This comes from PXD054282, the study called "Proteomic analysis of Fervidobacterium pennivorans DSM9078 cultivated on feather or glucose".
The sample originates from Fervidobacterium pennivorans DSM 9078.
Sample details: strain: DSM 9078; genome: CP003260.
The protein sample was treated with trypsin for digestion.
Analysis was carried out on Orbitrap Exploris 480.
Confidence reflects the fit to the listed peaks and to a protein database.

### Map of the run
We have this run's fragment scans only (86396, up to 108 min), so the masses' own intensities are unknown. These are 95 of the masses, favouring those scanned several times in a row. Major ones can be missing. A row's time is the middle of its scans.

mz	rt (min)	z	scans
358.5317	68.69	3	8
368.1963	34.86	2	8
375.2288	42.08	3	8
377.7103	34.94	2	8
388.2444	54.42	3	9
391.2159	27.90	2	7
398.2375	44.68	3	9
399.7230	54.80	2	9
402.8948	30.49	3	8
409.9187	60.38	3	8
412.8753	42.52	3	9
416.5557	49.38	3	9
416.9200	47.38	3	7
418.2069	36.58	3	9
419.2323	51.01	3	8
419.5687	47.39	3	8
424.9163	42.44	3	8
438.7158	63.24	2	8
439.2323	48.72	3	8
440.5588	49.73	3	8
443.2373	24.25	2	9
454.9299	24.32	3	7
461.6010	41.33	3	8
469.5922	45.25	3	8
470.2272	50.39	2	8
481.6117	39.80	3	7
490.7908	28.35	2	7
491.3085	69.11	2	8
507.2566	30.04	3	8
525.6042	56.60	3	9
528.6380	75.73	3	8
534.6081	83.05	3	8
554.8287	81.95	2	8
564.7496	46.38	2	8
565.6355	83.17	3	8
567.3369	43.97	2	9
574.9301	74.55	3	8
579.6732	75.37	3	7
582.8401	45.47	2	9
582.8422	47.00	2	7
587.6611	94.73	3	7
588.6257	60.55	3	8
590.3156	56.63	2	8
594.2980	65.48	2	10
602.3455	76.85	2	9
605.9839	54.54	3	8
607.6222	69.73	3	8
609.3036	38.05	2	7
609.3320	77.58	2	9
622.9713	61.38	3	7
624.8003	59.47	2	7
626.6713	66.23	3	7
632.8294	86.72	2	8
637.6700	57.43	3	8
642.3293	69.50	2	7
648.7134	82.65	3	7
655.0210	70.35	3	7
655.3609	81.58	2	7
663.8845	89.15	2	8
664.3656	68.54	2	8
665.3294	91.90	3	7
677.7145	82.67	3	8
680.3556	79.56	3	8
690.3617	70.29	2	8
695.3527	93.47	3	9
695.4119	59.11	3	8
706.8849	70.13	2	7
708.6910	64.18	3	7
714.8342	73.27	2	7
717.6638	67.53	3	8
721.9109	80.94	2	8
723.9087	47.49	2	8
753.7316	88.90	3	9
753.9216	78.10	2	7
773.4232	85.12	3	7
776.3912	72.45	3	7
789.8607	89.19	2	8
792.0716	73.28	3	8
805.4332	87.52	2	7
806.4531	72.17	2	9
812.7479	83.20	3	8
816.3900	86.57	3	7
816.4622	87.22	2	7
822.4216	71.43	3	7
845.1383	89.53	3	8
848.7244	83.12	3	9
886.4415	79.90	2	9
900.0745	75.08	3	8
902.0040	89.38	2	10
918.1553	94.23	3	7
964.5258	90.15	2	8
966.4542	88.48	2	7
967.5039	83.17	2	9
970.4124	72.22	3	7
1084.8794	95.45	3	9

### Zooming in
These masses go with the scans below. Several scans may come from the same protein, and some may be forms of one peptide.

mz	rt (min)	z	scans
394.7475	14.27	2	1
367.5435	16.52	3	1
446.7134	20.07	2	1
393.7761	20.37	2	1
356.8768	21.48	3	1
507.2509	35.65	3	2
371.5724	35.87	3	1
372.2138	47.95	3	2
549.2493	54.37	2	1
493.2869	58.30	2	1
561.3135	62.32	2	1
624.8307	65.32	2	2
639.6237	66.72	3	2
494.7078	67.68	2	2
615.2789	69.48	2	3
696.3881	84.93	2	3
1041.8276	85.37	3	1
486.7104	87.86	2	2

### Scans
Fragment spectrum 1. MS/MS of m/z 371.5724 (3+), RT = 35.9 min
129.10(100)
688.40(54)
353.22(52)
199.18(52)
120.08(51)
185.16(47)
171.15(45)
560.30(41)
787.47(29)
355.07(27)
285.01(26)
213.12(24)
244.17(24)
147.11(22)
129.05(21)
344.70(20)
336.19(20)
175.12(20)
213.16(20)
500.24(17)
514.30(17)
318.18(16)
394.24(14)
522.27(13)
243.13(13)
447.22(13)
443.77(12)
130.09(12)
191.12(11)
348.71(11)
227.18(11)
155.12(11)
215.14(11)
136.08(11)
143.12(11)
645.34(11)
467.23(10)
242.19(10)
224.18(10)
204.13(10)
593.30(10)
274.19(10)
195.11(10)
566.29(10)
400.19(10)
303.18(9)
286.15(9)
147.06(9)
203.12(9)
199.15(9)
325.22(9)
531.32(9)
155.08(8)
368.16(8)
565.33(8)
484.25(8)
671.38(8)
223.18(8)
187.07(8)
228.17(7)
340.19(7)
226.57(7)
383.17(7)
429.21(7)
Top hit: IIVVKLENGK
Assignment confidence: confident
Peaks accounted for:
129.10(100) <y1-H2O>
688.40(54) <y6>
353.22(52) <none>
199.18(52) <a2>
120.08(51) <none>
185.16(47) <none>
171.15(45) <none>
560.30(41) <y5>
787.47(29) <y7>
355.07(27) <none>
285.01(26) <none>
213.12(24) <none>
244.17(24) <none>
147.11(22) <y1>
129.05(21) <none>
344.70(20) <y6++>
336.19(20) <y6-NH3++>
175.12(20) <none>
213.16(20) <none>
500.24(17) <none>
514.30(17) <none>
318.18(16) <y3>
394.24(14) <y7++>
522.27(13) <none>
243.13(13) <none>
447.22(13) <y4>
443.77(12) <y8++>
130.09(12) <y1-NH3>
191.12(11) <none>
348.71(11) <none>
227.18(11) <b2>
155.12(11) <none>
215.14(11) <none>
136.08(11) <none>
143.12(11) <none>
645.34(11) <none>
467.23(10) <none>
242.19(10) <none>
224.18(10) <none>
204.13(10) <y2>
593.30(10) <none>
274.19(10) <none>
195.11(10) <none>
566.29(10) <none>
400.19(10) <none>
303.18(9) <none>
286.15(9) <none>
147.06(9) <none>
203.12(9) <none>
199.15(9) <none>
325.22(9) <none>
531.32(9) <none>
155.08(8) <none>
368.16(8) <none>
565.33(8) <none>
484.25(8) <none>
671.38(8) <y6-NH3>
223.18(8) <none>
187.07(8) <none>
228.17(7) <none>
340.19(7) <none>
226.57(7) <none>
383.17(7) <none>
429.21(7) <y4-H2O>

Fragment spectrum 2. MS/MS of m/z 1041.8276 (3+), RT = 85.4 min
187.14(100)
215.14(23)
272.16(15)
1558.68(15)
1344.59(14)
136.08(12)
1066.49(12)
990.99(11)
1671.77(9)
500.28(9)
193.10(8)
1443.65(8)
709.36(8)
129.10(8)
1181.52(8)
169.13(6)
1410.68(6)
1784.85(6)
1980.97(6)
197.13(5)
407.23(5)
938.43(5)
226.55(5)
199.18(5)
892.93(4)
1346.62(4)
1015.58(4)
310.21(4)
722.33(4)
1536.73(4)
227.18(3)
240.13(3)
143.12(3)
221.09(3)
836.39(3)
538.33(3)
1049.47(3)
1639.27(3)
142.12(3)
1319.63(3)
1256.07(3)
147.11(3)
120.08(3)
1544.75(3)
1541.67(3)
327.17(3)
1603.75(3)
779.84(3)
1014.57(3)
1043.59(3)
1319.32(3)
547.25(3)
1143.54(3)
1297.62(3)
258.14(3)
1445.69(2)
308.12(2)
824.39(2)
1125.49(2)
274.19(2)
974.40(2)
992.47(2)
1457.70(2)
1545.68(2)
Top hit: IIEEKGEGAYDEMISLLEKEDDDPEVR selected as M+1
Assignment confidence: leaning
Peaks accounted for:
187.14(100) <none>
215.14(23) <none>
272.16(15) <none>
1558.68(15) <none>
1344.59(14) <none>
136.08(12) <Imm-Y>
1066.49(12) <none>
990.99(11) <none>
1671.77(9) <none>
500.28(9) <y4>
193.10(8) <none>
1443.65(8) <none>
709.36(8) <none>
129.10(8) <none>
1181.52(8) <none>
169.13(6) <none>
1410.68(6) <none>
1784.85(6) <none>
1980.97(6) <none>
197.13(5) <none>
407.23(5) <none>
938.43(5) <none>
226.55(5) <none>
199.18(5) <a2>
892.93(4) <none>
1346.62(4) <none>
1015.58(4) <none>
310.21(4) <none>
722.33(4) <none>
1536.73(4) <none>
227.18(3) <b2>
240.13(3) <none>
143.12(3) <none>
221.09(3) <none>
836.39(3) <none>
538.33(3) <none>
1049.47(3) <none>
1639.27(3) <none>
142.12(3) <none>
1319.63(3) <y23++>
1256.07(3) <none>
147.11(3) <none>
120.08(3) <none>
1544.75(3) <y13>
1541.67(3) <none>
327.17(3) <none>
1603.75(3) <none>
779.84(3) <none>
1014.57(3) <none>
1043.59(3) <none>
1319.32(3) <none>
547.25(3) <none>
1143.54(3) <none>
1297.62(3) <none>
258.14(3) <none>
1445.69(2) <none>
308.12(2) <none>
824.39(2) <b15-H2O++>
1125.49(2) <y19-NH3++>
274.19(2) <y2>
974.40(2) <y8>
992.47(2) <none>
1457.70(2) <y12>
1545.68(2) <none>

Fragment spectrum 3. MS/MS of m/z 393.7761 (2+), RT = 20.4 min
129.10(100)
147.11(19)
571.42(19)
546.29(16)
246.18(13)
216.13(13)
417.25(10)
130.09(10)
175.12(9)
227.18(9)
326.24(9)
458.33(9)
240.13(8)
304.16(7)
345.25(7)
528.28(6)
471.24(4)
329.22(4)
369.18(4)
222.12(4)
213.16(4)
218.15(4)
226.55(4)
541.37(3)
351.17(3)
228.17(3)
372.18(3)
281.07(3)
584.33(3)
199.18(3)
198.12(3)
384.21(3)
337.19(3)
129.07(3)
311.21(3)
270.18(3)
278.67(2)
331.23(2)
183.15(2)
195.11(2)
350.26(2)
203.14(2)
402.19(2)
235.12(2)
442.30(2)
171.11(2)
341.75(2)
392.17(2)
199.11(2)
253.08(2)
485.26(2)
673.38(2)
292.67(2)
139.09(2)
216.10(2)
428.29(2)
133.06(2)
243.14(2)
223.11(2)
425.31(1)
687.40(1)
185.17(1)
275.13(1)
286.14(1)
Top hit: SKIIVVK
Assignment confidence: confident
Peaks accounted for:
129.10(100) <y1-H2O>
147.11(19) <y1>
571.42(19) <y5>
546.29(16) <none>
246.18(13) <y2>
216.13(13) <b2>
417.25(10) <none>
130.09(10) <y1-NH3>
175.12(9) <none>
227.18(9) <none>
326.24(9) <int(IIV)>
458.33(9) <y4>
240.13(8) <none>
304.16(7) <none>
345.25(7) <y3>
528.28(6) <none>
471.24(4) <none>
329.22(4) <b3>
369.18(4) <none>
222.12(4) <none>
213.16(4) <none>
218.15(4) <none>
226.55(4) <none>
541.37(3) <b5>
351.17(3) <none>
228.17(3) <y2-H2O>
372.18(3) <none>
281.07(3) <none>
584.33(3) <none>
199.18(3) <none>
198.12(3) <b2-H2O>
384.21(3) <none>
337.19(3) <none>
129.07(3) <none>
311.21(3) <b3-H2O>
270.18(3) <none>
278.67(2) <none>
331.23(2) <none>
183.15(2) <none>
195.11(2) <none>
350.26(2) <y6++>
203.14(2) <none>
402.19(2) <none>
235.12(2) <none>
442.30(2) <b4>
171.11(2) <none>
341.75(2) <y6-NH3++>
392.17(2) <none>
199.11(2) <b2-NH3>
253.08(2) <none>
485.26(2) <none>
673.38(2) <none>
292.67(2) <none>
139.09(2) <none>
216.10(2) <none>
428.29(2) <none>
133.06(2) <none>
243.14(2) <none>
223.11(2) <none>
425.31(1) <int(IIVV)>
687.40(1) <none>
185.17(1) <none>
275.13(1) <none>
286.14(1) <none>

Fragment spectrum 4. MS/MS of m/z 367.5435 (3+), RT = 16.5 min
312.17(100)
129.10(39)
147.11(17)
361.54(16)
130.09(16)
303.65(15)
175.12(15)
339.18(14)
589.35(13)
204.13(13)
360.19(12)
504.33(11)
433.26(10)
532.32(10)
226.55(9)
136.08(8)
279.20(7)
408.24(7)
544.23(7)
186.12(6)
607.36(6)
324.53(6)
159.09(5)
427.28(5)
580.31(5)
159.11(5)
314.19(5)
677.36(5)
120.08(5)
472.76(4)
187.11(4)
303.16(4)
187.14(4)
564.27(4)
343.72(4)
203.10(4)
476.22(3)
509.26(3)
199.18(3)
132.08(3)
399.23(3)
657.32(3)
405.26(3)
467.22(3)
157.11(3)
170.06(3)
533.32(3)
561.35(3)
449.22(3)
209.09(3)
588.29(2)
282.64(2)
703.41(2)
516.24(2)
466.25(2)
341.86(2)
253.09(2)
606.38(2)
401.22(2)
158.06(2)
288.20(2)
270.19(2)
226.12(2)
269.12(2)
Top hit: EREELIRR
Assignment confidence: confident
Peaks accounted for:
312.17(100) <none>
129.10(39) <none>
147.11(17) <none>
361.54(16) <p-H2O+++>
130.09(16) <none>
303.65(15) <none>
175.12(15) <y1>
339.18(14) <none>
589.35(13) <none>
204.13(13) <none>
360.19(12) <none>
504.33(11) <none>
433.26(10) <none>
532.32(10) <none>
226.55(9) <none>
136.08(8) <none>
279.20(7) <y4++>
408.24(7) <y6++>
544.23(7) <b4>
186.12(6) <none>
607.36(6) <none>
324.53(6) <y7+++>
159.09(5) <none>
427.28(5) <y3-NH3>
580.31(5) <none>
159.11(5) <none>
314.19(5) <y2-NH3>
677.36(5) <none>
120.08(5) <none>
472.76(4) <none>
187.11(4) <none>
303.16(4) <none>
187.14(4) <none>
564.27(4) <none>
343.72(4) <y5++>
203.10(4) <none>
476.22(3) <none>
509.26(3) <none>
199.18(3) <none>
132.08(3) <none>
399.23(3) <y6-H2O++>
657.32(3) <b5>
405.26(3) <none>
467.22(3) <none>
157.11(3) <y1-H2O>
170.06(3) <none>
533.32(3) <none>
561.35(3) <none>
449.22(3) <none>
209.09(3) <none>
588.29(2) <none>
282.64(2) <none>
703.41(2) <none>
516.24(2) <a4>
466.25(2) <none>
341.86(2) <none>
253.09(2) <none>
606.38(2) <none>
401.22(2) <none>
158.06(2) <none>
288.20(2) <none>
270.19(2) <none>
226.12(2) <none>
269.12(2) <b2-NH3>

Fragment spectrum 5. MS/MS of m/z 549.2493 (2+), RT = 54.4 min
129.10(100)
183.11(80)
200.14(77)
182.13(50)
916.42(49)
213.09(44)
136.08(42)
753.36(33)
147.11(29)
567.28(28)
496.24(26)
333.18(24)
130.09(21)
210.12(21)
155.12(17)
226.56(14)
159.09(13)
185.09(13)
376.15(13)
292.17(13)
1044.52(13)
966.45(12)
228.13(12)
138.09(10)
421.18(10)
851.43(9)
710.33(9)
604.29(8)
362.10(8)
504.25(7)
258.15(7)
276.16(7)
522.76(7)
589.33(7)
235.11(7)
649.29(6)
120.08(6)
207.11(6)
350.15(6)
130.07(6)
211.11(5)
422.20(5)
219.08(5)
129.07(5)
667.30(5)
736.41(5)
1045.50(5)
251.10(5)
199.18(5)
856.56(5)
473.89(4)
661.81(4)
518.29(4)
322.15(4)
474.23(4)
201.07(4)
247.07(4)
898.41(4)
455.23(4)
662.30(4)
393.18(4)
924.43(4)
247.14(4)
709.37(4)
Top hit: MDDFANKEK
Assignment confidence: fairly confident
Peaks accounted for:
129.10(100) <y1-H2O>
183.11(80) <none>
200.14(77) <none>
182.13(50) <none>
916.42(49) <none>
213.09(44) <none>
136.08(42) <none>
753.36(33) <none>
147.11(29) <y1>
567.28(28) <none>
496.24(26) <none>
333.18(24) <none>
130.09(21) <y1-NH3>
210.12(21) <none>
155.12(17) <none>
226.56(14) <none>
159.09(13) <none>
185.09(13) <none>
376.15(13) <none>
292.17(13) <none>
1044.52(13) <none>
966.45(12) <y8>
228.13(12) <none>
138.09(10) <none>
421.18(10) <none>
851.43(9) <y7>
710.33(9) <none>
604.29(8) <none>
362.10(8) <b3>
504.25(7) <none>
258.15(7) <y2-H2O>
276.16(7) <y2>
522.76(7) <none>
589.33(7) <y5>
235.11(7) <none>
649.29(6) <none>
120.08(6) <Imm-F>
207.11(6) <none>
350.15(6) <none>
130.07(6) <none>
211.11(5) <none>
422.20(5) <none>
219.08(5) <a2>
129.07(5) <none>
667.30(5) <none>
736.41(5) <none>
1045.50(5) <none>
251.10(5) <none>
199.18(5) <none>
856.56(5) <none>
473.89(4) <none>
661.81(4) <none>
518.29(4) <y4>
322.15(4) <none>
474.23(4) <none>
201.07(4) <none>
247.07(4) <b2>
898.41(4) <none>
455.23(4) <none>
662.30(4) <none>
393.18(4) <none>
924.43(4) <none>
247.14(4) <none>
709.37(4) <none>

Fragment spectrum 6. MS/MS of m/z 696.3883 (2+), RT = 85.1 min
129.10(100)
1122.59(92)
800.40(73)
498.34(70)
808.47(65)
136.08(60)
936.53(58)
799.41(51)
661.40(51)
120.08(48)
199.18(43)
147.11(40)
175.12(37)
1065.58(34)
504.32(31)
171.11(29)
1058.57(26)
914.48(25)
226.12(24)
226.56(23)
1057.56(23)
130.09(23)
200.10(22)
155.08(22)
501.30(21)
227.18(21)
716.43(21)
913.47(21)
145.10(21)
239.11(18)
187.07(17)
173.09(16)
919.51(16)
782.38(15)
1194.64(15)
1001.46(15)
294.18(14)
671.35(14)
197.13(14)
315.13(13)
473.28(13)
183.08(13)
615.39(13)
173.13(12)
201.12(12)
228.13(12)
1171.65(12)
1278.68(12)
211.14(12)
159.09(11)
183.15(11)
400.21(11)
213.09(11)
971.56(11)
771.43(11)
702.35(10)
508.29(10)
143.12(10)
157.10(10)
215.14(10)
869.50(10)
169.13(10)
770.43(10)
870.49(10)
Top hit: LGVGEQFYPLLR
Assignment confidence: confident
Peaks accounted for:
129.10(100) <none>
1122.59(92) <y9>
800.40(73) <none>
498.34(70) <y4>
808.47(65) <y6>
136.08(60) <Imm-Y>
936.53(58) <y7>
799.41(51) <none>
661.40(51) <y5>
120.08(48) <Imm-F>
199.18(43) <none>
147.11(40) <none>
175.12(37) <y1>
1065.58(34) <y8>
504.32(31) <none>
171.11(29) <b2>
1058.57(26) <none>
914.48(25) <none>
226.12(24) <none>
226.56(23) <none>
1057.56(23) <none>
130.09(23) <none>
200.10(22) <none>
155.08(22) <none>
501.30(21) <none>
227.18(21) <none>
716.43(21) <none>
913.47(21) <none>
145.10(21) <none>
239.11(18) <none>
187.07(17) <none>
173.09(16) <none>
919.51(16) <y7-NH3>
782.38(15) <none>
1194.64(15) <none>
1001.46(15) <none>
294.18(14) <none>
671.35(14) <none>
197.13(14) <none>
315.13(13) <int(GEQ)>
473.28(13) <none>
183.08(13) <none>
615.39(13) <none>
173.13(12) <none>
201.12(12) <none>
228.13(12) <none>
1171.65(12) <none>
1278.68(12) <y11>
211.14(12) <none>
159.09(11) <none>
183.15(11) <none>
400.21(11) <none>
213.09(11) <none>
971.56(11) <none>
771.43(11) <none>
702.35(10) <none>
508.29(10) <none>
143.12(10) <a2>
157.10(10) <none>
215.14(10) <none>
869.50(10) <none>
169.13(10) <none>
770.43(10) <none>
870.49(10) <none>
Apparently also in the isolation window: HTVIGYEILSTVEHPLFK (3+, m/z 695.05): 147.11 -> y1, 239.11 -> b2, 294.18 -> y2, 504.32 -> y4, 508.29 -> b5, 671.35 -> b6, 800.40 -> b7, 913.47 -> b8, 1057.56 -> y9

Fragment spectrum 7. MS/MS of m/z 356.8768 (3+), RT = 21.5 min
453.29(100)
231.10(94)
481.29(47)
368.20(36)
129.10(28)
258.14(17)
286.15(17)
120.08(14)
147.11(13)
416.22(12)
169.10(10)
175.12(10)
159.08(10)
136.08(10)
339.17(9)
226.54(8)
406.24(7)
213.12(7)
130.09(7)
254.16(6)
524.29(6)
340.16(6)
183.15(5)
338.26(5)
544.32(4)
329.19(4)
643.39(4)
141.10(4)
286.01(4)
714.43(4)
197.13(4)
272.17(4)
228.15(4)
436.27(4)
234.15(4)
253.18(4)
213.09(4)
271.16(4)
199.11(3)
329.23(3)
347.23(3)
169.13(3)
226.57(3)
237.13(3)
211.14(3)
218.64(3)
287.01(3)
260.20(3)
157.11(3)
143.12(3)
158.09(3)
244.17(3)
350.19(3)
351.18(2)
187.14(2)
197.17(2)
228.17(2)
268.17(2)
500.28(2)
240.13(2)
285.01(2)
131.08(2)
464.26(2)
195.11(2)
Top hit: SGIPAVKPGSR
Assignment confidence: fairly confident
Peaks accounted for:
453.29(100) <none>
231.10(94) <none>
481.29(47) <none>
368.20(36) <none>
129.10(28) <none>
258.14(17) <b3>
286.15(17) <none>
120.08(14) <none>
147.11(13) <none>
416.22(12) <y4>
169.10(10) <none>
175.12(10) <y1>
159.08(10) <none>
136.08(10) <none>
339.17(9) <none>
226.54(8) <none>
406.24(7) <y8++>
213.12(7) <none>
130.09(7) <none>
254.16(6) <none>
524.29(6) <none>
340.16(6) <none>
183.15(5) <none>
338.26(5) <none>
544.32(4) <y5>
329.19(4) <none>
643.39(4) <y6>
141.10(4) <none>
286.01(4) <none>
714.43(4) <y7>
197.13(4) <none>
272.17(4) <none>
228.15(4) <none>
436.27(4) <none>
234.15(4) <none>
253.18(4) <none>
213.09(4) <none>
271.16(4) <y8+++>
199.11(3) <none>
329.23(3) <none>
347.23(3) <none>
169.13(3) <none>
226.57(3) <none>
237.13(3) <none>
211.14(3) <none>
218.64(3) <none>
287.01(3) <none>
260.20(3) <none>
157.11(3) <y1-H2O>
143.12(3) <none>
158.09(3) <y1-NH3>
244.17(3) <none>
350.19(3) <none>
351.18(2) <none>
187.14(2) <none>
197.17(2) <none>
228.17(2) <none>
268.17(2) <none>
500.28(2) <none>
240.13(2) <b3-H2O>
285.01(2) <none>
131.08(2) <none>
464.26(2) <none>
195.11(2) <none>

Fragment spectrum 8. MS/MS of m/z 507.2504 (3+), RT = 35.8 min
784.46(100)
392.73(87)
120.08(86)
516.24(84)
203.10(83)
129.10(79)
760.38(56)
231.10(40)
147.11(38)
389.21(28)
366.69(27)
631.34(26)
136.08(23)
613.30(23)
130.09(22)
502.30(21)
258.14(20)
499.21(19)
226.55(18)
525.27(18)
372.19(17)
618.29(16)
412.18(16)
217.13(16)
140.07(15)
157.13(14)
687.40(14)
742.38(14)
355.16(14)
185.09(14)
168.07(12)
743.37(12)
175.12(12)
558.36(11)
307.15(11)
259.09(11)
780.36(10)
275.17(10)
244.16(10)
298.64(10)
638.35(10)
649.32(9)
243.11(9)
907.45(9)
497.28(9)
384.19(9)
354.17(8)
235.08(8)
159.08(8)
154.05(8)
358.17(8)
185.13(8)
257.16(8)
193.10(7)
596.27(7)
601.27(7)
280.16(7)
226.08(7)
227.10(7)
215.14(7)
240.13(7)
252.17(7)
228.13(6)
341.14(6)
Top hit: SGKENPFEEINQK
Assignment confidence: confident
Peaks accounted for:
784.46(100) <none>
392.73(87) <none>
120.08(86) <Imm-F>
516.24(84) <b5>
203.10(83) <none>
129.10(79) <y1-H2O>
760.38(56) <y6>
231.10(40) <none>
147.11(38) <y1>
389.21(28) <y3>
366.69(27) <none>
631.34(26) <y5>
136.08(23) <none>
613.30(23) <b6>
130.09(22) <y1-NH3>
502.30(21) <y4>
258.14(20) <y2-NH3>
499.21(19) <b5-NH3>
226.55(18) <none>
525.27(18) <none>
372.19(17) <y3-NH3>
618.29(16) <none>
412.18(16) <none>
217.13(16) <none>
140.07(15) <none>
157.13(14) <none>
687.40(14) <none>
742.38(14) <y6-H2O>
355.16(14) <none>
185.09(14) <none>
168.07(12) <none>
743.37(12) <none>
175.12(12) <none>
558.36(11) <none>
307.15(11) <b6++>
259.09(11) <none>
780.36(10) <none>
275.17(10) <y2>
244.16(10) <none>
298.64(10) <b6-NH3++>
638.35(10) <none>
649.32(9) <none>
243.11(9) <none>
907.45(9) <y7>
497.28(9) <none>
384.19(9) <b4-H2O>
354.17(8) <none>
235.08(8) <none>
159.08(8) <none>
154.05(8) <none>
358.17(8) <none>
185.13(8) <none>
257.16(8) <y2-H2O>
193.10(7) <none>
596.27(7) <b6-NH3>
601.27(7) <none>
280.16(7) <none>
226.08(7) <none>
227.10(7) <none>
215.14(7) <none>
240.13(7) <none>
252.17(7) <none>
228.13(6) <none>
341.14(6) <int(ENP)>

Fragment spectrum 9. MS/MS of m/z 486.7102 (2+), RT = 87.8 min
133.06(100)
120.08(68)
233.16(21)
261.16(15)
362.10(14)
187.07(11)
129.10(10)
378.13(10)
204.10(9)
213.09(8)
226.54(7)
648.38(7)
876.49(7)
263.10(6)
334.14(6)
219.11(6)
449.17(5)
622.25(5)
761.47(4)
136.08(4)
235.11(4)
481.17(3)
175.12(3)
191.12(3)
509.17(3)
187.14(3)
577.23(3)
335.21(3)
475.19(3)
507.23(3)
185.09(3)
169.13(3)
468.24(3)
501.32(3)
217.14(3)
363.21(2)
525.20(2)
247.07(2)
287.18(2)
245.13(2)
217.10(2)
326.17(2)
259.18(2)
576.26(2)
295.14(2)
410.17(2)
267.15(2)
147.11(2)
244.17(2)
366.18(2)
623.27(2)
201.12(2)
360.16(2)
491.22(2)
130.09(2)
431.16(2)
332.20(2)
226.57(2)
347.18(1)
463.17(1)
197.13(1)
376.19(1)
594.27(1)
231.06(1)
Top hit: FLMDDFAN
Assignment confidence: confident
Peaks accounted for:
133.06(100) <y1>
120.08(68) <Imm-F>
233.16(21) <a2>
261.16(15) <b2>
362.10(14) <int(MDD)>
187.07(11) <y2-NH3>
129.10(10) <none>
378.13(10) <int(DDF)>
204.10(9) <y2>
213.09(8) <none>
226.54(7) <none>
648.38(7) <none>
876.49(7) <none>
263.10(6) <int(DF)>
334.14(6) <y3-NH3>
219.11(6) <int(FA)>
449.17(5) <y4-NH3>
622.25(5) <b5>
761.47(4) <none>
136.08(4) <none>
235.11(4) <int(DF-CO)>
481.17(3) <none>
175.12(3) <none>
191.12(3) <int(FA-CO)>
509.17(3) <int(MDDF)>
187.14(3) <none>
577.23(3) <none>
335.21(3) <none>
475.19(3) <int(LMDD)>
507.23(3) <b4>
185.09(3) <none>
169.13(3) <none>
468.24(3) <none>
501.32(3) <none>
217.14(3) <int(LM-CO)>
363.21(2) <none>
525.20(2) <none>
247.07(2) <int(MD)>
287.18(2) <none>
245.13(2) <int(LM)>
217.10(2) <none>
326.17(2) <none>
259.18(2) <none>
576.26(2) <none>
295.14(2) <none>
410.17(2) <none>
267.15(2) <none>
147.11(2) <none>
244.17(2) <none>
366.18(2) <none>
623.27(2) <none>
201.12(2) <none>
360.16(2) <int(LMD)>
491.22(2) <none>
130.09(2) <none>
431.16(2) <none>
332.20(2) <none>
226.57(2) <none>
347.18(1) <none>
463.17(1) <none>
197.13(1) <none>
376.19(1) <none>
594.27(1) <none>
231.06(1) <int(DD)>

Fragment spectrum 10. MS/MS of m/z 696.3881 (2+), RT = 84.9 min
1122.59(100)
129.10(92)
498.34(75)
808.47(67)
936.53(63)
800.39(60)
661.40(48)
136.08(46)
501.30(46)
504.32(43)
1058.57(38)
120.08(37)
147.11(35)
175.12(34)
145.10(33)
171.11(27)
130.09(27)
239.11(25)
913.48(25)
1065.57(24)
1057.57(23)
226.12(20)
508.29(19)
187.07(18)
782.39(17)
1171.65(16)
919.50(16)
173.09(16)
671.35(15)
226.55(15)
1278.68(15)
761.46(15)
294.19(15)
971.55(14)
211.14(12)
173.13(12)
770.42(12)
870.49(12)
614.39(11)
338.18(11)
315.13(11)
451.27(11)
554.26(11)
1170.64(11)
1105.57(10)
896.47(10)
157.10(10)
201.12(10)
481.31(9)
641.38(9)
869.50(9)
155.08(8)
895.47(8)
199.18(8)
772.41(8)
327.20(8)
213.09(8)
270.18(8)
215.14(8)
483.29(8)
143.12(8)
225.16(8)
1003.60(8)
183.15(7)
Same precursor as scan 6 and at about the same time. Recurring here: scan 6's y1, y4, y5, y6, y7, y8, y9 and y11.
Top hit: LGVGEQFYPLLR
Assignment confidence: confident
Peaks accounted for:
1122.59(100) <y9>
129.10(92) <int(GV-CO)>
498.34(75) <y4>
808.47(67) <y6>
936.53(63) <y7>
800.39(60) <none>
661.40(48) <y5>
136.08(46) <Imm-Y>
501.30(46) <none>
504.32(43) <none>
1058.57(38) <none>
120.08(37) <Imm-F>
147.11(35) <none>
175.12(34) <y1>
145.10(33) <none>
171.11(27) <b2>
130.09(27) <none>
239.11(25) <none>
913.48(25) <none>
1065.57(24) <y8>
1057.57(23) <none>
226.12(20) <none>
508.29(19) <none>
187.07(18) <int(GE)>
782.39(17) <none>
1171.65(16) <none>
919.50(16) <y7-NH3>
173.09(16) <none>
671.35(15) <none>
226.55(15) <none>
1278.68(15) <y11>
761.46(15) <none>
294.19(15) <none>
971.55(14) <none>
211.14(12) <int(PL)>
173.13(12) <none>
770.42(12) <none>
870.49(12) <none>
614.39(11) <none>
338.18(11) <none>
315.13(11) <int(GEQ)>
451.27(11) <none>
554.26(11) <none>
1170.64(11) <none>
1105.57(10) <y9-NH3>
896.47(10) <none>
157.10(10) <int(GV)>
201.12(10) <none>
481.31(9) <y4-NH3>
641.38(9) <none>
869.50(9) <none>
155.08(8) <none>
895.47(8) <none>
199.18(8) <none>
772.41(8) <none>
327.20(8) <b4>
213.09(8) <none>
270.18(8) <b3>
215.14(8) <none>
483.29(8) <none>
143.12(8) <a2>
225.16(8) <none>
1003.60(8) <none>
183.15(7) <int(PL-CO)>
Apparently also in the isolation window: HTVIGYEILSTVEHPLFK (3+, m/z 695.05): 147.11 -> y1, 239.11 -> b2, 338.18 -> b3, 451.27 -> b4, 504.32 -> y4, 508.29 -> b5, 641.38 -> y5, 671.35 -> b6, 770.42 -> y6, 800.39 -> b7, 913.48 -> b8, 1057.57 -> y9

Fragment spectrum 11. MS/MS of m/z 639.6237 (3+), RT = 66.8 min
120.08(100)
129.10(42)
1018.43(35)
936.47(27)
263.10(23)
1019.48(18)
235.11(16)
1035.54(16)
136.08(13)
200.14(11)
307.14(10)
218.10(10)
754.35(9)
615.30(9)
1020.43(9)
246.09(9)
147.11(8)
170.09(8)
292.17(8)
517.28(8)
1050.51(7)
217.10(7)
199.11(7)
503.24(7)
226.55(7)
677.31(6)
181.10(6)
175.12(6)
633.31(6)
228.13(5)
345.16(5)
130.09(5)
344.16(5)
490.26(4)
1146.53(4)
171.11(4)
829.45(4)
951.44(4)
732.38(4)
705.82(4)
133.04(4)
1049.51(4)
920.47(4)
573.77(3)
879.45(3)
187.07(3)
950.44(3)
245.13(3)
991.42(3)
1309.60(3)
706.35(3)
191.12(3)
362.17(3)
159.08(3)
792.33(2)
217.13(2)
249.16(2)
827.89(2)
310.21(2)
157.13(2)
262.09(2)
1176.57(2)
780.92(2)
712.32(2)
Top hit: FDFPTYKPEDC[Carbamidomethyl]PLC[Carbamidomethyl]K
Assignment confidence: confident
Peaks accounted for:
120.08(100) <Imm-F>
129.10(42) <y1-H2O>
1018.43(35) <y8>
936.47(27) <none>
263.10(23) <b2>
1019.48(18) <none>
235.11(16) <a2>
1035.54(16) <none>
136.08(13) <Imm-Y>
200.14(11) <none>
307.14(10) <y2>
218.10(10) <none>
754.35(9) <y12++>
615.30(9) <none>
1020.43(9) <none>
246.09(9) <none>
147.11(8) <y1>
170.09(8) <none>
292.17(8) <int(YK)>
517.28(8) <y4>
1050.51(7) <none>
217.10(7) <none>
199.11(7) <int(PT)>
503.24(7) <y12+++>
226.55(7) <none>
677.31(6) <y5>
181.10(6) <int(PT-H2O)>
175.12(6) <none>
633.31(6) <none>
228.13(5) <none>
345.16(5) <none>
130.09(5) <y1-NH3>
344.16(5) <int(PTY-H2O)>
490.26(4) <int(PTYK)>
1146.53(4) <y9>
171.11(4) <int(PT-CO)>
829.45(4) <none>
951.44(4) <none>
732.38(4) <none>
705.82(4) <y11++>
133.04(4) <Imm-C(cam)>
1049.51(4) <none>
920.47(4) <none>
573.77(3) <y9++>
879.45(3) <none>
187.07(3) <none>
950.44(3) <none>
245.13(3) <int(FP)>
991.42(3) <none>
1309.60(3) <y10>
706.35(3) <none>
191.12(3) <none>
362.17(3) <int(PTY)>
159.08(3) <none>
792.33(2) <y6>
217.13(2) <int(FP-CO)>
249.16(2) <none>
827.89(2) <y13++>
310.21(2) <none>
157.13(2) <none>
262.09(2) <none>
1176.57(2) <none>
780.92(2) <none>
712.32(2) <none>

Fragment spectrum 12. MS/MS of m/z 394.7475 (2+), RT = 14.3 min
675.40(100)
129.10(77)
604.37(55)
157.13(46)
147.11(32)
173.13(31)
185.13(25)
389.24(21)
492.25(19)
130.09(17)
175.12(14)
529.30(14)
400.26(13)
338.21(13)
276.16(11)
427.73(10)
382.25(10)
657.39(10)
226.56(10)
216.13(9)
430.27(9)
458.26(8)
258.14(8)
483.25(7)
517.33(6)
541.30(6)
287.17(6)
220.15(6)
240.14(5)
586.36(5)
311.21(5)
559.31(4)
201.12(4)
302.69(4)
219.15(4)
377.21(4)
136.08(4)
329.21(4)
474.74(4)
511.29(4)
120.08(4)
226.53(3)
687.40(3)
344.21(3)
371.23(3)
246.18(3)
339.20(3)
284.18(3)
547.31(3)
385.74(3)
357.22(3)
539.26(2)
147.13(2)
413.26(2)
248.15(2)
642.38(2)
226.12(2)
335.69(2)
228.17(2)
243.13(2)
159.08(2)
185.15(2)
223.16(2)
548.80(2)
Top hit: IASKLEK
Assignment confidence: fairly confident
Peaks accounted for:
675.40(100) <y6>
129.10(77) <y1-H2O>
604.37(55) <y5>
157.13(46) <a2>
147.11(32) <y1>
173.13(31) <none>
185.13(25) <b2>
389.24(21) <y3>
492.25(19) <none>
130.09(17) <y1-NH3>
175.12(14) <none>
529.30(14) <none>
400.26(13) <b4>
338.21(13) <y6++>
276.16(11) <y2>
427.73(10) <none>
382.25(10) <b4-H2O>
657.39(10) <y6-H2O>
226.56(10) <none>
216.13(9) <int(SK)>
430.27(9) <none>
458.26(8) <int(SKLE)>
258.14(8) <y2-H2O>
483.25(7) <none>
517.33(6) <y4>
541.30(6) <none>
287.17(6) <int(ASK)>
220.15(6) <none>
240.14(5) <none>
586.36(5) <y5-H2O>
311.21(5) <none>
559.31(4) <none>
201.12(4) <none>
302.69(4) <y5++>
219.15(4) <none>
377.21(4) <none>
136.08(4) <none>
329.21(4) <none>
474.74(4) <none>
511.29(4) <none>
120.08(4) <none>
226.53(3) <none>
687.40(3) <none>
344.21(3) <none>
371.23(3) <y3-H2O>
246.18(3) <none>
339.20(3) <none>
284.18(3) <none>
547.31(3) <none>
385.74(3) <p-H2O++>
357.22(3) <none>
539.26(2) <none>
147.13(2) <none>
413.26(2) <none>
248.15(2) <none>
642.38(2) <b6>
226.12(2) <none>
335.69(2) <none>
228.17(2) <none>
243.13(2) <int(LE)>
159.08(2) <int(AS)>
185.15(2) <none>
223.16(2) <none>
548.80(2) <none>
Apparently also in the isolation window: VKEPSVK (2+, m/z 393.74): 228.17 -> b2, 246.18 -> y2, 357.22 -> b3, 430.27 -> y4, 541.30 -> b5, 559.31 -> y5, 687.40 -> y6

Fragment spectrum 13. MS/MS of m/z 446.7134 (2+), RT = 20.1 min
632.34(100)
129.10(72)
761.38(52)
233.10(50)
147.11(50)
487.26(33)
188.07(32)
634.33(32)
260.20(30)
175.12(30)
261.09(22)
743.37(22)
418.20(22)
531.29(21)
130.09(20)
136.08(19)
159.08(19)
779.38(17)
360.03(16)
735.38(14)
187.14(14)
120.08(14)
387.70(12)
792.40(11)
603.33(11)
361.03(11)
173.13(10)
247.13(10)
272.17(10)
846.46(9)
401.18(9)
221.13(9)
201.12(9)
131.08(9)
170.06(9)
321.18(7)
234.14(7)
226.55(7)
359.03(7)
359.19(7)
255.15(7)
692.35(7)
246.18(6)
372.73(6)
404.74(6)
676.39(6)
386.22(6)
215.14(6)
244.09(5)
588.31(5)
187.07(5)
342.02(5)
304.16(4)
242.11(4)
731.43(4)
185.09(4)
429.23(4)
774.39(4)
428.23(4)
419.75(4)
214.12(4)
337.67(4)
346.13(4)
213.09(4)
Top hit: METINER
Assignment confidence: confident
Peaks accounted for:
632.34(100) <y5>
129.10(72) <none>
761.38(52) <y6>
233.10(50) <a2>
147.11(50) <none>
487.26(33) <none>
188.07(32) <none>
634.33(32) <none>
260.20(30) <none>
175.12(30) <y1>
261.09(22) <b2>
743.37(22) <y6-H2O>
418.20(22) <y3>
531.29(21) <y4>
130.09(20) <none>
136.08(19) <none>
159.08(19) <none>
779.38(17) <none>
360.03(16) <none>
735.38(14) <none>
187.14(14) <none>
120.08(14) <none>
387.70(12) <none>
792.40(11) <none>
603.33(11) <none>
361.03(11) <none>
173.13(10) <none>
247.13(10) <none>
272.17(10) <none>
846.46(9) <none>
401.18(9) <y3-NH3>
221.13(9) <none>
201.12(9) <none>
131.08(9) <none>
170.06(9) <none>
321.18(7) <none>
234.14(7) <none>
226.55(7) <none>
359.03(7) <none>
359.19(7) <none>
255.15(7) <none>
692.35(7) <none>
246.18(6) <none>
372.73(6) <none>
404.74(6) <none>
676.39(6) <none>
386.22(6) <none>
215.14(6) <none>
244.09(5) <none>
588.31(5) <none>
187.07(5) <none>
342.02(5) <none>
304.16(4) <y2>
242.11(4) <none>
731.43(4) <none>
185.09(4) <none>
429.23(4) <none>
774.39(4) <none>
428.23(4) <none>
419.75(4) <none>
214.12(4) <none>
337.67(4) <none>
346.13(4) <none>
213.09(4) <none>

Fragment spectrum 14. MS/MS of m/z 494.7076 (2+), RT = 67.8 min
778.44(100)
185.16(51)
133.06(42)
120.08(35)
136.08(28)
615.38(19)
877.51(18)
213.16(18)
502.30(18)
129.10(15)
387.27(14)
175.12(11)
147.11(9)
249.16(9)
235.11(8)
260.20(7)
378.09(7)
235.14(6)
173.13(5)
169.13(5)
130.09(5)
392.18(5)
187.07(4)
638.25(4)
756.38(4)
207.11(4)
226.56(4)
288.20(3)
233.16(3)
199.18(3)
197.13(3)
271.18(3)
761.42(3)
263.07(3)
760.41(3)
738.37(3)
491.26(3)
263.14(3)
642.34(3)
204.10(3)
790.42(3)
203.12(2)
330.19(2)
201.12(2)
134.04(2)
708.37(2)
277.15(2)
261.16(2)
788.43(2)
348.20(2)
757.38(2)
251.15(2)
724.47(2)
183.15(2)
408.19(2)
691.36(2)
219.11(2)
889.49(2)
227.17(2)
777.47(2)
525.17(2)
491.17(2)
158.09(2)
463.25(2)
Relative to scan 9, this peptide measures about 15.99 Da heavier. The peaks in common include scan 9's b2, y1 and y2. Shifted by that mass: that scan's b5 to 638.25.
Top hit: FLM[Oxidation]DDFAN
Assignment confidence: leaning
Peaks accounted for:
778.44(100) <none>
185.16(51) <none>
133.06(42) <y1>
120.08(35) <Imm-F>
136.08(28) <none>
615.38(19) <none>
877.51(18) <none>
213.16(18) <none>
502.30(18) <none>
129.10(15) <none>
387.27(14) <none>
175.12(11) <none>
147.11(9) <none>
249.16(9) <none>
235.11(8) <none>
260.20(7) <none>
378.09(7) <none>
235.14(6) <none>
173.13(5) <none>
169.13(5) <none>
130.09(5) <none>
392.18(5) <none>
187.07(4) <y2-NH3>
638.25(4) <b5>
756.38(4) <none>
207.11(4) <none>
226.56(4) <none>
288.20(3) <none>
233.16(3) <a2>
199.18(3) <none>
197.13(3) <none>
271.18(3) <none>
761.42(3) <none>
263.07(3) <none>
760.41(3) <none>
738.37(3) <none>
491.26(3) <none>
263.14(3) <none>
642.34(3) <none>
204.10(3) <y2>
790.42(3) <none>
203.12(2) <none>
330.19(2) <none>
201.12(2) <none>
134.04(2) <none>
708.37(2) <none>
277.15(2) <none>
261.16(2) <b2>
788.43(2) <none>
348.20(2) <none>
757.38(2) <none>
251.15(2) <none>
724.47(2) <none>
183.15(2) <none>
408.19(2) <b3>
691.36(2) <none>
219.11(2) <none>
889.49(2) <none>
227.17(2) <none>
777.47(2) <none>
525.17(2) <none>
491.17(2) <none>
158.09(2) <none>
463.25(2) <none>

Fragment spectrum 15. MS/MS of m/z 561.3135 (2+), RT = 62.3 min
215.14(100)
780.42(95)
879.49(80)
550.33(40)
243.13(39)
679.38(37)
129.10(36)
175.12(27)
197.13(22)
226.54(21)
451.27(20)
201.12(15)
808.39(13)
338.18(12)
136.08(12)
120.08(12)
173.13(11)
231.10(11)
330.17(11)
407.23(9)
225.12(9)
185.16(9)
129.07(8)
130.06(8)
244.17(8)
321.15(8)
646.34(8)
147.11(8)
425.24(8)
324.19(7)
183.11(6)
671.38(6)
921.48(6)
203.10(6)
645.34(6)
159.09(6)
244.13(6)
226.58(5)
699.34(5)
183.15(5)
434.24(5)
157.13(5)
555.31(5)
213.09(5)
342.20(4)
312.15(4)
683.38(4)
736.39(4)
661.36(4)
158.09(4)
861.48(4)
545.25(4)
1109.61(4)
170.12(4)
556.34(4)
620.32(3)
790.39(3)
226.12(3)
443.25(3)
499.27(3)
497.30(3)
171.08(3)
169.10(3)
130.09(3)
Top hit: EIVTEVLYR
Assignment confidence: confident
Peaks accounted for:
215.14(100) <a2>
780.42(95) <y6>
879.49(80) <y7>
550.33(40) <y4>
243.13(39) <b2>
679.38(37) <y5>
129.10(36) <none>
175.12(27) <y1>
197.13(22) <none>
226.54(21) <none>
451.27(20) <y3>
201.12(15) <int(VT)>
808.39(13) <none>
338.18(12) <y2>
136.08(12) <Imm-Y>
120.08(12) <none>
173.13(11) <int(VT-CO)>
231.10(11) <int(TE)>
330.17(11) <int(VTE)>
407.23(9) <none>
225.12(9) <b2-H2O>
185.16(9) <none>
129.07(8) <none>
130.06(8) <none>
244.17(8) <none>
321.15(8) <y2-NH3>
646.34(8) <none>
147.11(8) <none>
425.24(8) <b4-H2O>
324.19(7) <b3-H2O>
183.11(6) <int(VT-H2O)>
671.38(6) <none>
921.48(6) <none>
203.10(6) <int(TE-CO)>
645.34(6) <none>
159.09(6) <none>
244.13(6) <none>
226.58(5) <none>
699.34(5) <none>
183.15(5) <none>
434.24(5) <y3-NH3>
157.13(5) <none>
555.31(5) <none>
213.09(5) <int(TE-H2O)>
342.20(4) <b3>
312.15(4) <int(VTE-H2O)>
683.38(4) <none>
736.39(4) <none>
661.36(4) <y5-H2O>
158.09(4) <y1-NH3>
861.48(4) <y7-H2O>
545.25(4) <none>
1109.61(4) <none>
170.12(4) <none>
556.34(4) <none>
620.32(3) <none>
790.39(3) <none>
226.12(3) <none>
443.25(3) <b4>
499.27(3) <none>
497.30(3) <none>
171.08(3) <none>
169.10(3) <none>
130.09(3) <none>

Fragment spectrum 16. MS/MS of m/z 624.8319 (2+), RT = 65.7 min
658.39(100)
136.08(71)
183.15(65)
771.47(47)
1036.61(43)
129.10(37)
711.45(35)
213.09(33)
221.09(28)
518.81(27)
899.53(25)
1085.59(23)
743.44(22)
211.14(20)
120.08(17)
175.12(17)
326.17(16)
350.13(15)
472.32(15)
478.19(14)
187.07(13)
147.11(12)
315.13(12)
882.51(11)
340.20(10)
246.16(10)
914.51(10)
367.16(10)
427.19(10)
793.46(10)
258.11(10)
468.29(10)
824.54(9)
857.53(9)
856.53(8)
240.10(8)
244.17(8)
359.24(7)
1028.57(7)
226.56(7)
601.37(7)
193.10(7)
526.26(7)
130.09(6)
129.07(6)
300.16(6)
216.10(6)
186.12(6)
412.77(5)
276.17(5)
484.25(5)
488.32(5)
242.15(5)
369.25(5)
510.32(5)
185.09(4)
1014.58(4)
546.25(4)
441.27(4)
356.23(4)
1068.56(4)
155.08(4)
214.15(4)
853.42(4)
Top hit: YGEQIGELIAR
Assignment confidence: confident
Peaks accounted for:
658.39(100) <y6>
136.08(71) <Imm-Y>
183.15(65) <none>
771.47(47) <y7>
1036.61(43) <none>
129.10(37) <none>
711.45(35) <none>
213.09(33) <none>
221.09(28) <b2>
518.81(27) <none>
899.53(25) <y8>
1085.59(23) <y10>
743.44(22) <none>
211.14(20) <none>
120.08(17) <none>
175.12(17) <y1>
326.17(16) <none>
350.13(15) <b3>
472.32(15) <y4>
478.19(14) <b4>
187.07(13) <int(GE)>
147.11(12) <none>
315.13(12) <int(GEQ)>
882.51(11) <y8-NH3>
340.20(10) <none>
246.16(10) <y2>
914.51(10) <none>
367.16(10) <none>
427.19(10) <none>
793.46(10) <none>
258.11(10) <int(EQ)>
468.29(10) <none>
824.54(9) <none>
857.53(9) <none>
856.53(8) <none>
240.10(8) <int(EQ-H2O)>
244.17(8) <none>
359.24(7) <y3>
1028.57(7) <y9>
226.56(7) <none>
601.37(7) <y5>
193.10(7) <a2>
526.26(7) <none>
130.09(6) <none>
129.07(6) <none>
300.16(6) <int(IGE)>
216.10(6) <none>
186.12(6) <none>
412.77(5) <none>
276.17(5) <none>
484.25(5) <none>
488.32(5) <none>
242.15(5) <int(QI)>
369.25(5) <none>
510.32(5) <none>
185.09(4) <none>
1014.58(4) <none>
546.25(4) <none>
441.27(4) <y8-H2O++>
356.23(4) <none>
1068.56(4) <y10-NH3>
155.08(4) <none>
214.15(4) <int(QI-CO)>
853.42(4) <none>

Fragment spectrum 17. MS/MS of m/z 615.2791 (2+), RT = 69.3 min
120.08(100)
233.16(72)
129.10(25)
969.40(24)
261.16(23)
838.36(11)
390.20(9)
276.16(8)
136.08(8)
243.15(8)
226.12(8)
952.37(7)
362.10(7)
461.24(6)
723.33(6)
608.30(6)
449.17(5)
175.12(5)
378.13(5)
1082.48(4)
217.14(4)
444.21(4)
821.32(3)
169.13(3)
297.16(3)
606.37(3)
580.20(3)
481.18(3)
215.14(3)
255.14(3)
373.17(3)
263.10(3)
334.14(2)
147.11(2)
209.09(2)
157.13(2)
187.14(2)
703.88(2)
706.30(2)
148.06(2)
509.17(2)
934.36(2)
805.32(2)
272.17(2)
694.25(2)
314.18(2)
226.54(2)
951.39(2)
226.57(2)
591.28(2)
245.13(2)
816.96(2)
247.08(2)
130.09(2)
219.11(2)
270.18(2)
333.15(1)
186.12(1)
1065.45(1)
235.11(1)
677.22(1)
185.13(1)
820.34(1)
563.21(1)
Compared with scan 9, the neutral mass is about 257.14 Da heavier. Recurring here: that scan's b2. Shifted by that mass: that scan's y1 to 390.20 (y3 here), y2 to 461.24 (y4 here).
Top hit: FLMDDFANKE
Assignment confidence: confident
Peaks accounted for:
120.08(100) <Imm-F>
233.16(72) <a2>
129.10(25) <none>
969.40(24) <y8>
261.16(23) <b2>
838.36(11) <y7>
390.20(9) <y3>
276.16(8) <y2>
136.08(8) <none>
243.15(8) <int(NK)>
226.12(8) <none>
952.37(7) <y8-NH3>
362.10(7) <int(MDD)>
461.24(6) <y4>
723.33(6) <y6>
608.30(6) <y5>
449.17(5) <int(DDFA)>
175.12(5) <none>
378.13(5) <int(DDF)>
1082.48(4) <none>
217.14(4) <int(LM-CO)>
444.21(4) <y4-NH3>
821.32(3) <none>
169.13(3) <none>
297.16(3) <none>
606.37(3) <none>
580.20(3) <none>
481.18(3) <none>
215.14(3) <none>
255.14(3) <none>
373.17(3) <y3-NH3>
263.10(3) <int(DF)>
334.14(2) <int(DFA)>
147.11(2) <none>
209.09(2) <none>
157.13(2) <none>
187.14(2) <none>
703.88(2) <none>
706.30(2) <y6-NH3>
148.06(2) <y1>
509.17(2) <int(MDDF)>
934.36(2) <none>
805.32(2) <none>
272.17(2) <none>
694.25(2) <none>
314.18(2) <int(ANK)>
226.54(2) <none>
951.39(2) <y8-H2O>
226.57(2) <none>
591.28(2) <y5-NH3>
245.13(2) <int(LM)>
816.96(2) <none>
247.08(2) <int(MD)>
130.09(2) <none>
219.11(2) <int(FA)>
270.18(2) <none>
333.15(1) <int(FAN)>
186.12(1) <none>
1065.45(1) <none>
235.11(1) <int(DF-CO)>
677.22(1) <none>
185.13(1) <none>
820.34(1) <none>
563.21(1) <none>

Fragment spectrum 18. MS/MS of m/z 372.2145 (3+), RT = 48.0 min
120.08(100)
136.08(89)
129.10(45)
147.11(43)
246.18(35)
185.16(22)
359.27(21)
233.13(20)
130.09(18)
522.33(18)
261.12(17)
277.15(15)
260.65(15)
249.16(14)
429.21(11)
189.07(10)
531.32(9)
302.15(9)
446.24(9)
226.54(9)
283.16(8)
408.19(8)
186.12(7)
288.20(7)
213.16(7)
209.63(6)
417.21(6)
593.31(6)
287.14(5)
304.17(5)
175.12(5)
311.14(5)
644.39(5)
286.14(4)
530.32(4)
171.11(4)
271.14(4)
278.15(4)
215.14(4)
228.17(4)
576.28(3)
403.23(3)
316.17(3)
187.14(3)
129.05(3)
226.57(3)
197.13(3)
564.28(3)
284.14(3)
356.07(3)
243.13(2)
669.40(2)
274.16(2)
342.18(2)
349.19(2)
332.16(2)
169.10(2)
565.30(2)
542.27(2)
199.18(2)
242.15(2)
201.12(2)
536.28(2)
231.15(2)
Top hit: GKPYFYLVK
Assignment confidence: confident
Peaks accounted for:
120.08(100) <Imm-F>
136.08(89) <Imm-Y>
129.10(45) <y1-H2O>
147.11(43) <y1>
246.18(35) <y2>
185.16(22) <int(LV-CO)>
359.27(21) <y3>
233.13(20) <int(PY-CO)>
130.09(18) <y1-NH3>
522.33(18) <y4>
261.12(17) <int(PY)>
277.15(15) <int(YL)>
260.65(15) <none>
249.16(14) <int(YL-CO)>
429.21(11) <b4-NH3>
189.07(10) <none>
531.32(9) <none>
302.15(9) <none>
446.24(9) <b4>
226.54(9) <none>
283.16(8) <none>
408.19(8) <int(PYF)>
186.12(7) <b2>
288.20(7) <none>
213.16(7) <int(LV)>
209.63(6) <none>
417.21(6) <none>
593.31(6) <b5>
287.14(5) <none>
304.17(5) <none>
175.12(5) <none>
311.14(5) <int(YF)>
644.39(5) <none>
286.14(4) <none>
530.32(4) <none>
171.11(4) <none>
271.14(4) <none>
278.15(4) <none>
215.14(4) <none>
228.17(4) <y2-H2O>
576.28(3) <b5-NH3>
403.23(3) <none>
316.17(3) <none>
187.14(3) <none>
129.05(3) <none>
226.57(3) <none>
197.13(3) <none>
564.28(3) <none>
284.14(3) <none>
356.07(3) <none>
243.13(2) <none>
669.40(2) <y5>
274.16(2) <none>
342.18(2) <none>
349.19(2) <none>
332.16(2) <none>
169.10(2) <b2-NH3>
565.30(2) <none>
542.27(2) <none>
199.18(2) <none>
242.15(2) <none>
201.12(2) <none>
536.28(2) <int(KPYF)>
231.15(2) <none>

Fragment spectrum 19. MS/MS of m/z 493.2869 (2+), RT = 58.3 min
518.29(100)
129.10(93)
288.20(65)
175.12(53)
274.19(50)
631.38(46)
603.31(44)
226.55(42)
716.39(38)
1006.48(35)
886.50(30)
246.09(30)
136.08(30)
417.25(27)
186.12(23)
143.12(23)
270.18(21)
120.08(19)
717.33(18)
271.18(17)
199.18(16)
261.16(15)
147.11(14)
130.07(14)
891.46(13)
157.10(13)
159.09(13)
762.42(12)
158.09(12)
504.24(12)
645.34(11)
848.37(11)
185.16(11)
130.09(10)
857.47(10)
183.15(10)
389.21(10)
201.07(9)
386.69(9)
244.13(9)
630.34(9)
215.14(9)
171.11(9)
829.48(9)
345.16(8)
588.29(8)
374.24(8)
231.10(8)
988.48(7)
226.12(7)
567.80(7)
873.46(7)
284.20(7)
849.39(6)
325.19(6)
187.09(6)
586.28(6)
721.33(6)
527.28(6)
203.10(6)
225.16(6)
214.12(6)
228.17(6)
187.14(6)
Top hit: VGLLVDDVR
Assignment confidence: confident
Peaks accounted for:
518.29(100) <none>
129.10(93) <a2>
288.20(65) <none>
175.12(53) <y1>
274.19(50) <y2>
631.38(46) <none>
603.31(44) <y5>
226.55(42) <none>
716.39(38) <y6>
1006.48(35) <none>
886.50(30) <y8>
246.09(30) <none>
136.08(30) <none>
417.25(27) <none>
186.12(23) <none>
143.12(23) <none>
270.18(21) <b3>
120.08(19) <none>
717.33(18) <none>
271.18(17) <none>
199.18(16) <none>
261.16(15) <none>
147.11(14) <none>
130.07(14) <none>
891.46(13) <none>
157.10(13) <b2>
159.09(13) <none>
762.42(12) <none>
158.09(12) <y1-NH3>
504.24(12) <y4>
645.34(11) <none>
848.37(11) <none>
185.16(11) <none>
130.09(10) <none>
857.47(10) <none>
183.15(10) <none>
389.21(10) <y3>
201.07(9) <none>
386.69(9) <none>
244.13(9) <none>
630.34(9) <none>
215.14(9) <none>
171.11(9) <none>
829.48(9) <y7>
345.16(8) <none>
588.29(8) <none>
374.24(8) <none>
231.10(8) <none>
988.48(7) <none>
226.12(7) <none>
567.80(7) <none>
873.46(7) <none>
284.20(7) <int(GLL)>
849.39(6) <none>
325.19(6) <none>
187.09(6) <none>
586.28(6) <y5-NH3>
721.33(6) <none>
527.28(6) <none>
203.10(6) <none>
225.16(6) <none>
214.12(6) <none>
228.17(6) <none>
187.14(6) <none>
Apparently also in the isolation window: MNVKDEMLTELR (3+, m/z 493.58): 246.09 -> b2, 288.20 -> y2, 417.25 -> y3, 518.29 -> y4, 631.38 -> y5, 762.42 -> y6, 848.37 -> b7, 891.46 -> y7, 1006.48 -> y8

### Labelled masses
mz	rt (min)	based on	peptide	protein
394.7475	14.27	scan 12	IASKLEK	HEAT repeat domain-containing protein (H9UD04)
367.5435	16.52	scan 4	EREELIRR	HEAT repeat domain-containing protein (H9UD04)
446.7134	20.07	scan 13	METINER	pyrE
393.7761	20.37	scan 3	SKIIVVK	Purine-binding chemotaxis protein CheW (A0A7V4NDK7)
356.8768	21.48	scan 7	SGIPAVKPGSR	pyrE
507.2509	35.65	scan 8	SGKENPFEEINQK	pyrE
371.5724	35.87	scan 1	IIVVKLENGK	Purine-binding chemotaxis protein CheW (A0A7V4NDK7)
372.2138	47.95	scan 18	GKPYFYLVK	pyrE
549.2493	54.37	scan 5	MDDFANKEK	Purine-binding chemotaxis protein CheW (A0A7V4NDK7)
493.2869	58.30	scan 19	VGLLVDDVR	Purine-binding chemotaxis protein CheW (A0A7V4NDK7)
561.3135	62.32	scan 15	EIVTEVLYR	HEAT repeat domain-containing protein (H9UD04)
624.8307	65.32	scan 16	YGEQIGELIAR	pyrE
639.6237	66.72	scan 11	FDFPTYKPEDC[Carbamidomethyl]PLC[Carbamidomethyl]K	pyrE
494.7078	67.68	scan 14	FLM[Oxidation]DDFAN (uncertain)	Purine-binding chemotaxis protein CheW (A0A7V4NDK7), if the peptide is right
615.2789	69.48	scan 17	FLMDDFANKE	Purine-binding chemotaxis protein CheW (A0A7V4NDK7)
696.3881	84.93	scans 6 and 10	LGVGEQFYPLLR	HEAT repeat domain-containing protein (H9UD04)
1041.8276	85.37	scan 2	IIEEKGEGAYDEMISLLEKEDDDPEVR selected as M+1 (uncertain)	HEAT repeat domain-containing protein (H9UD04), if the peptide is right
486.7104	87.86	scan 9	FLMDDFAN	Purine-binding chemotaxis protein CheW (A0A7V4NDK7)

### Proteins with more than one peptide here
- Scans 1, 3, 5, 9, 17 and 19: 6 peptides of Purine-binding chemotaxis protein CheW (ENT78_01425, A0A7V4NDK7). These scans cover residues 61-83 and 85-93 of its 150 residues. Scan 14 may belong here too.
- Scans 4, 6, 10, 12 and 15: 4 peptides of HEAT repeat domain-containing protein (Ferpe_1320, H9UD04). These scans cover residues 29-36, 64-72, 77-83 and 141-152 of its 233 residues. Scan 2 may belong here too.
- Scans 7, 8, 11, 13, 16 and 18: 6 peptides of Orotate phosphoribosyltransferase (pyrE, H9UBR5). These scans cover residues 1-7, 46-56, 151-163 and 166-200 of its 205 residues.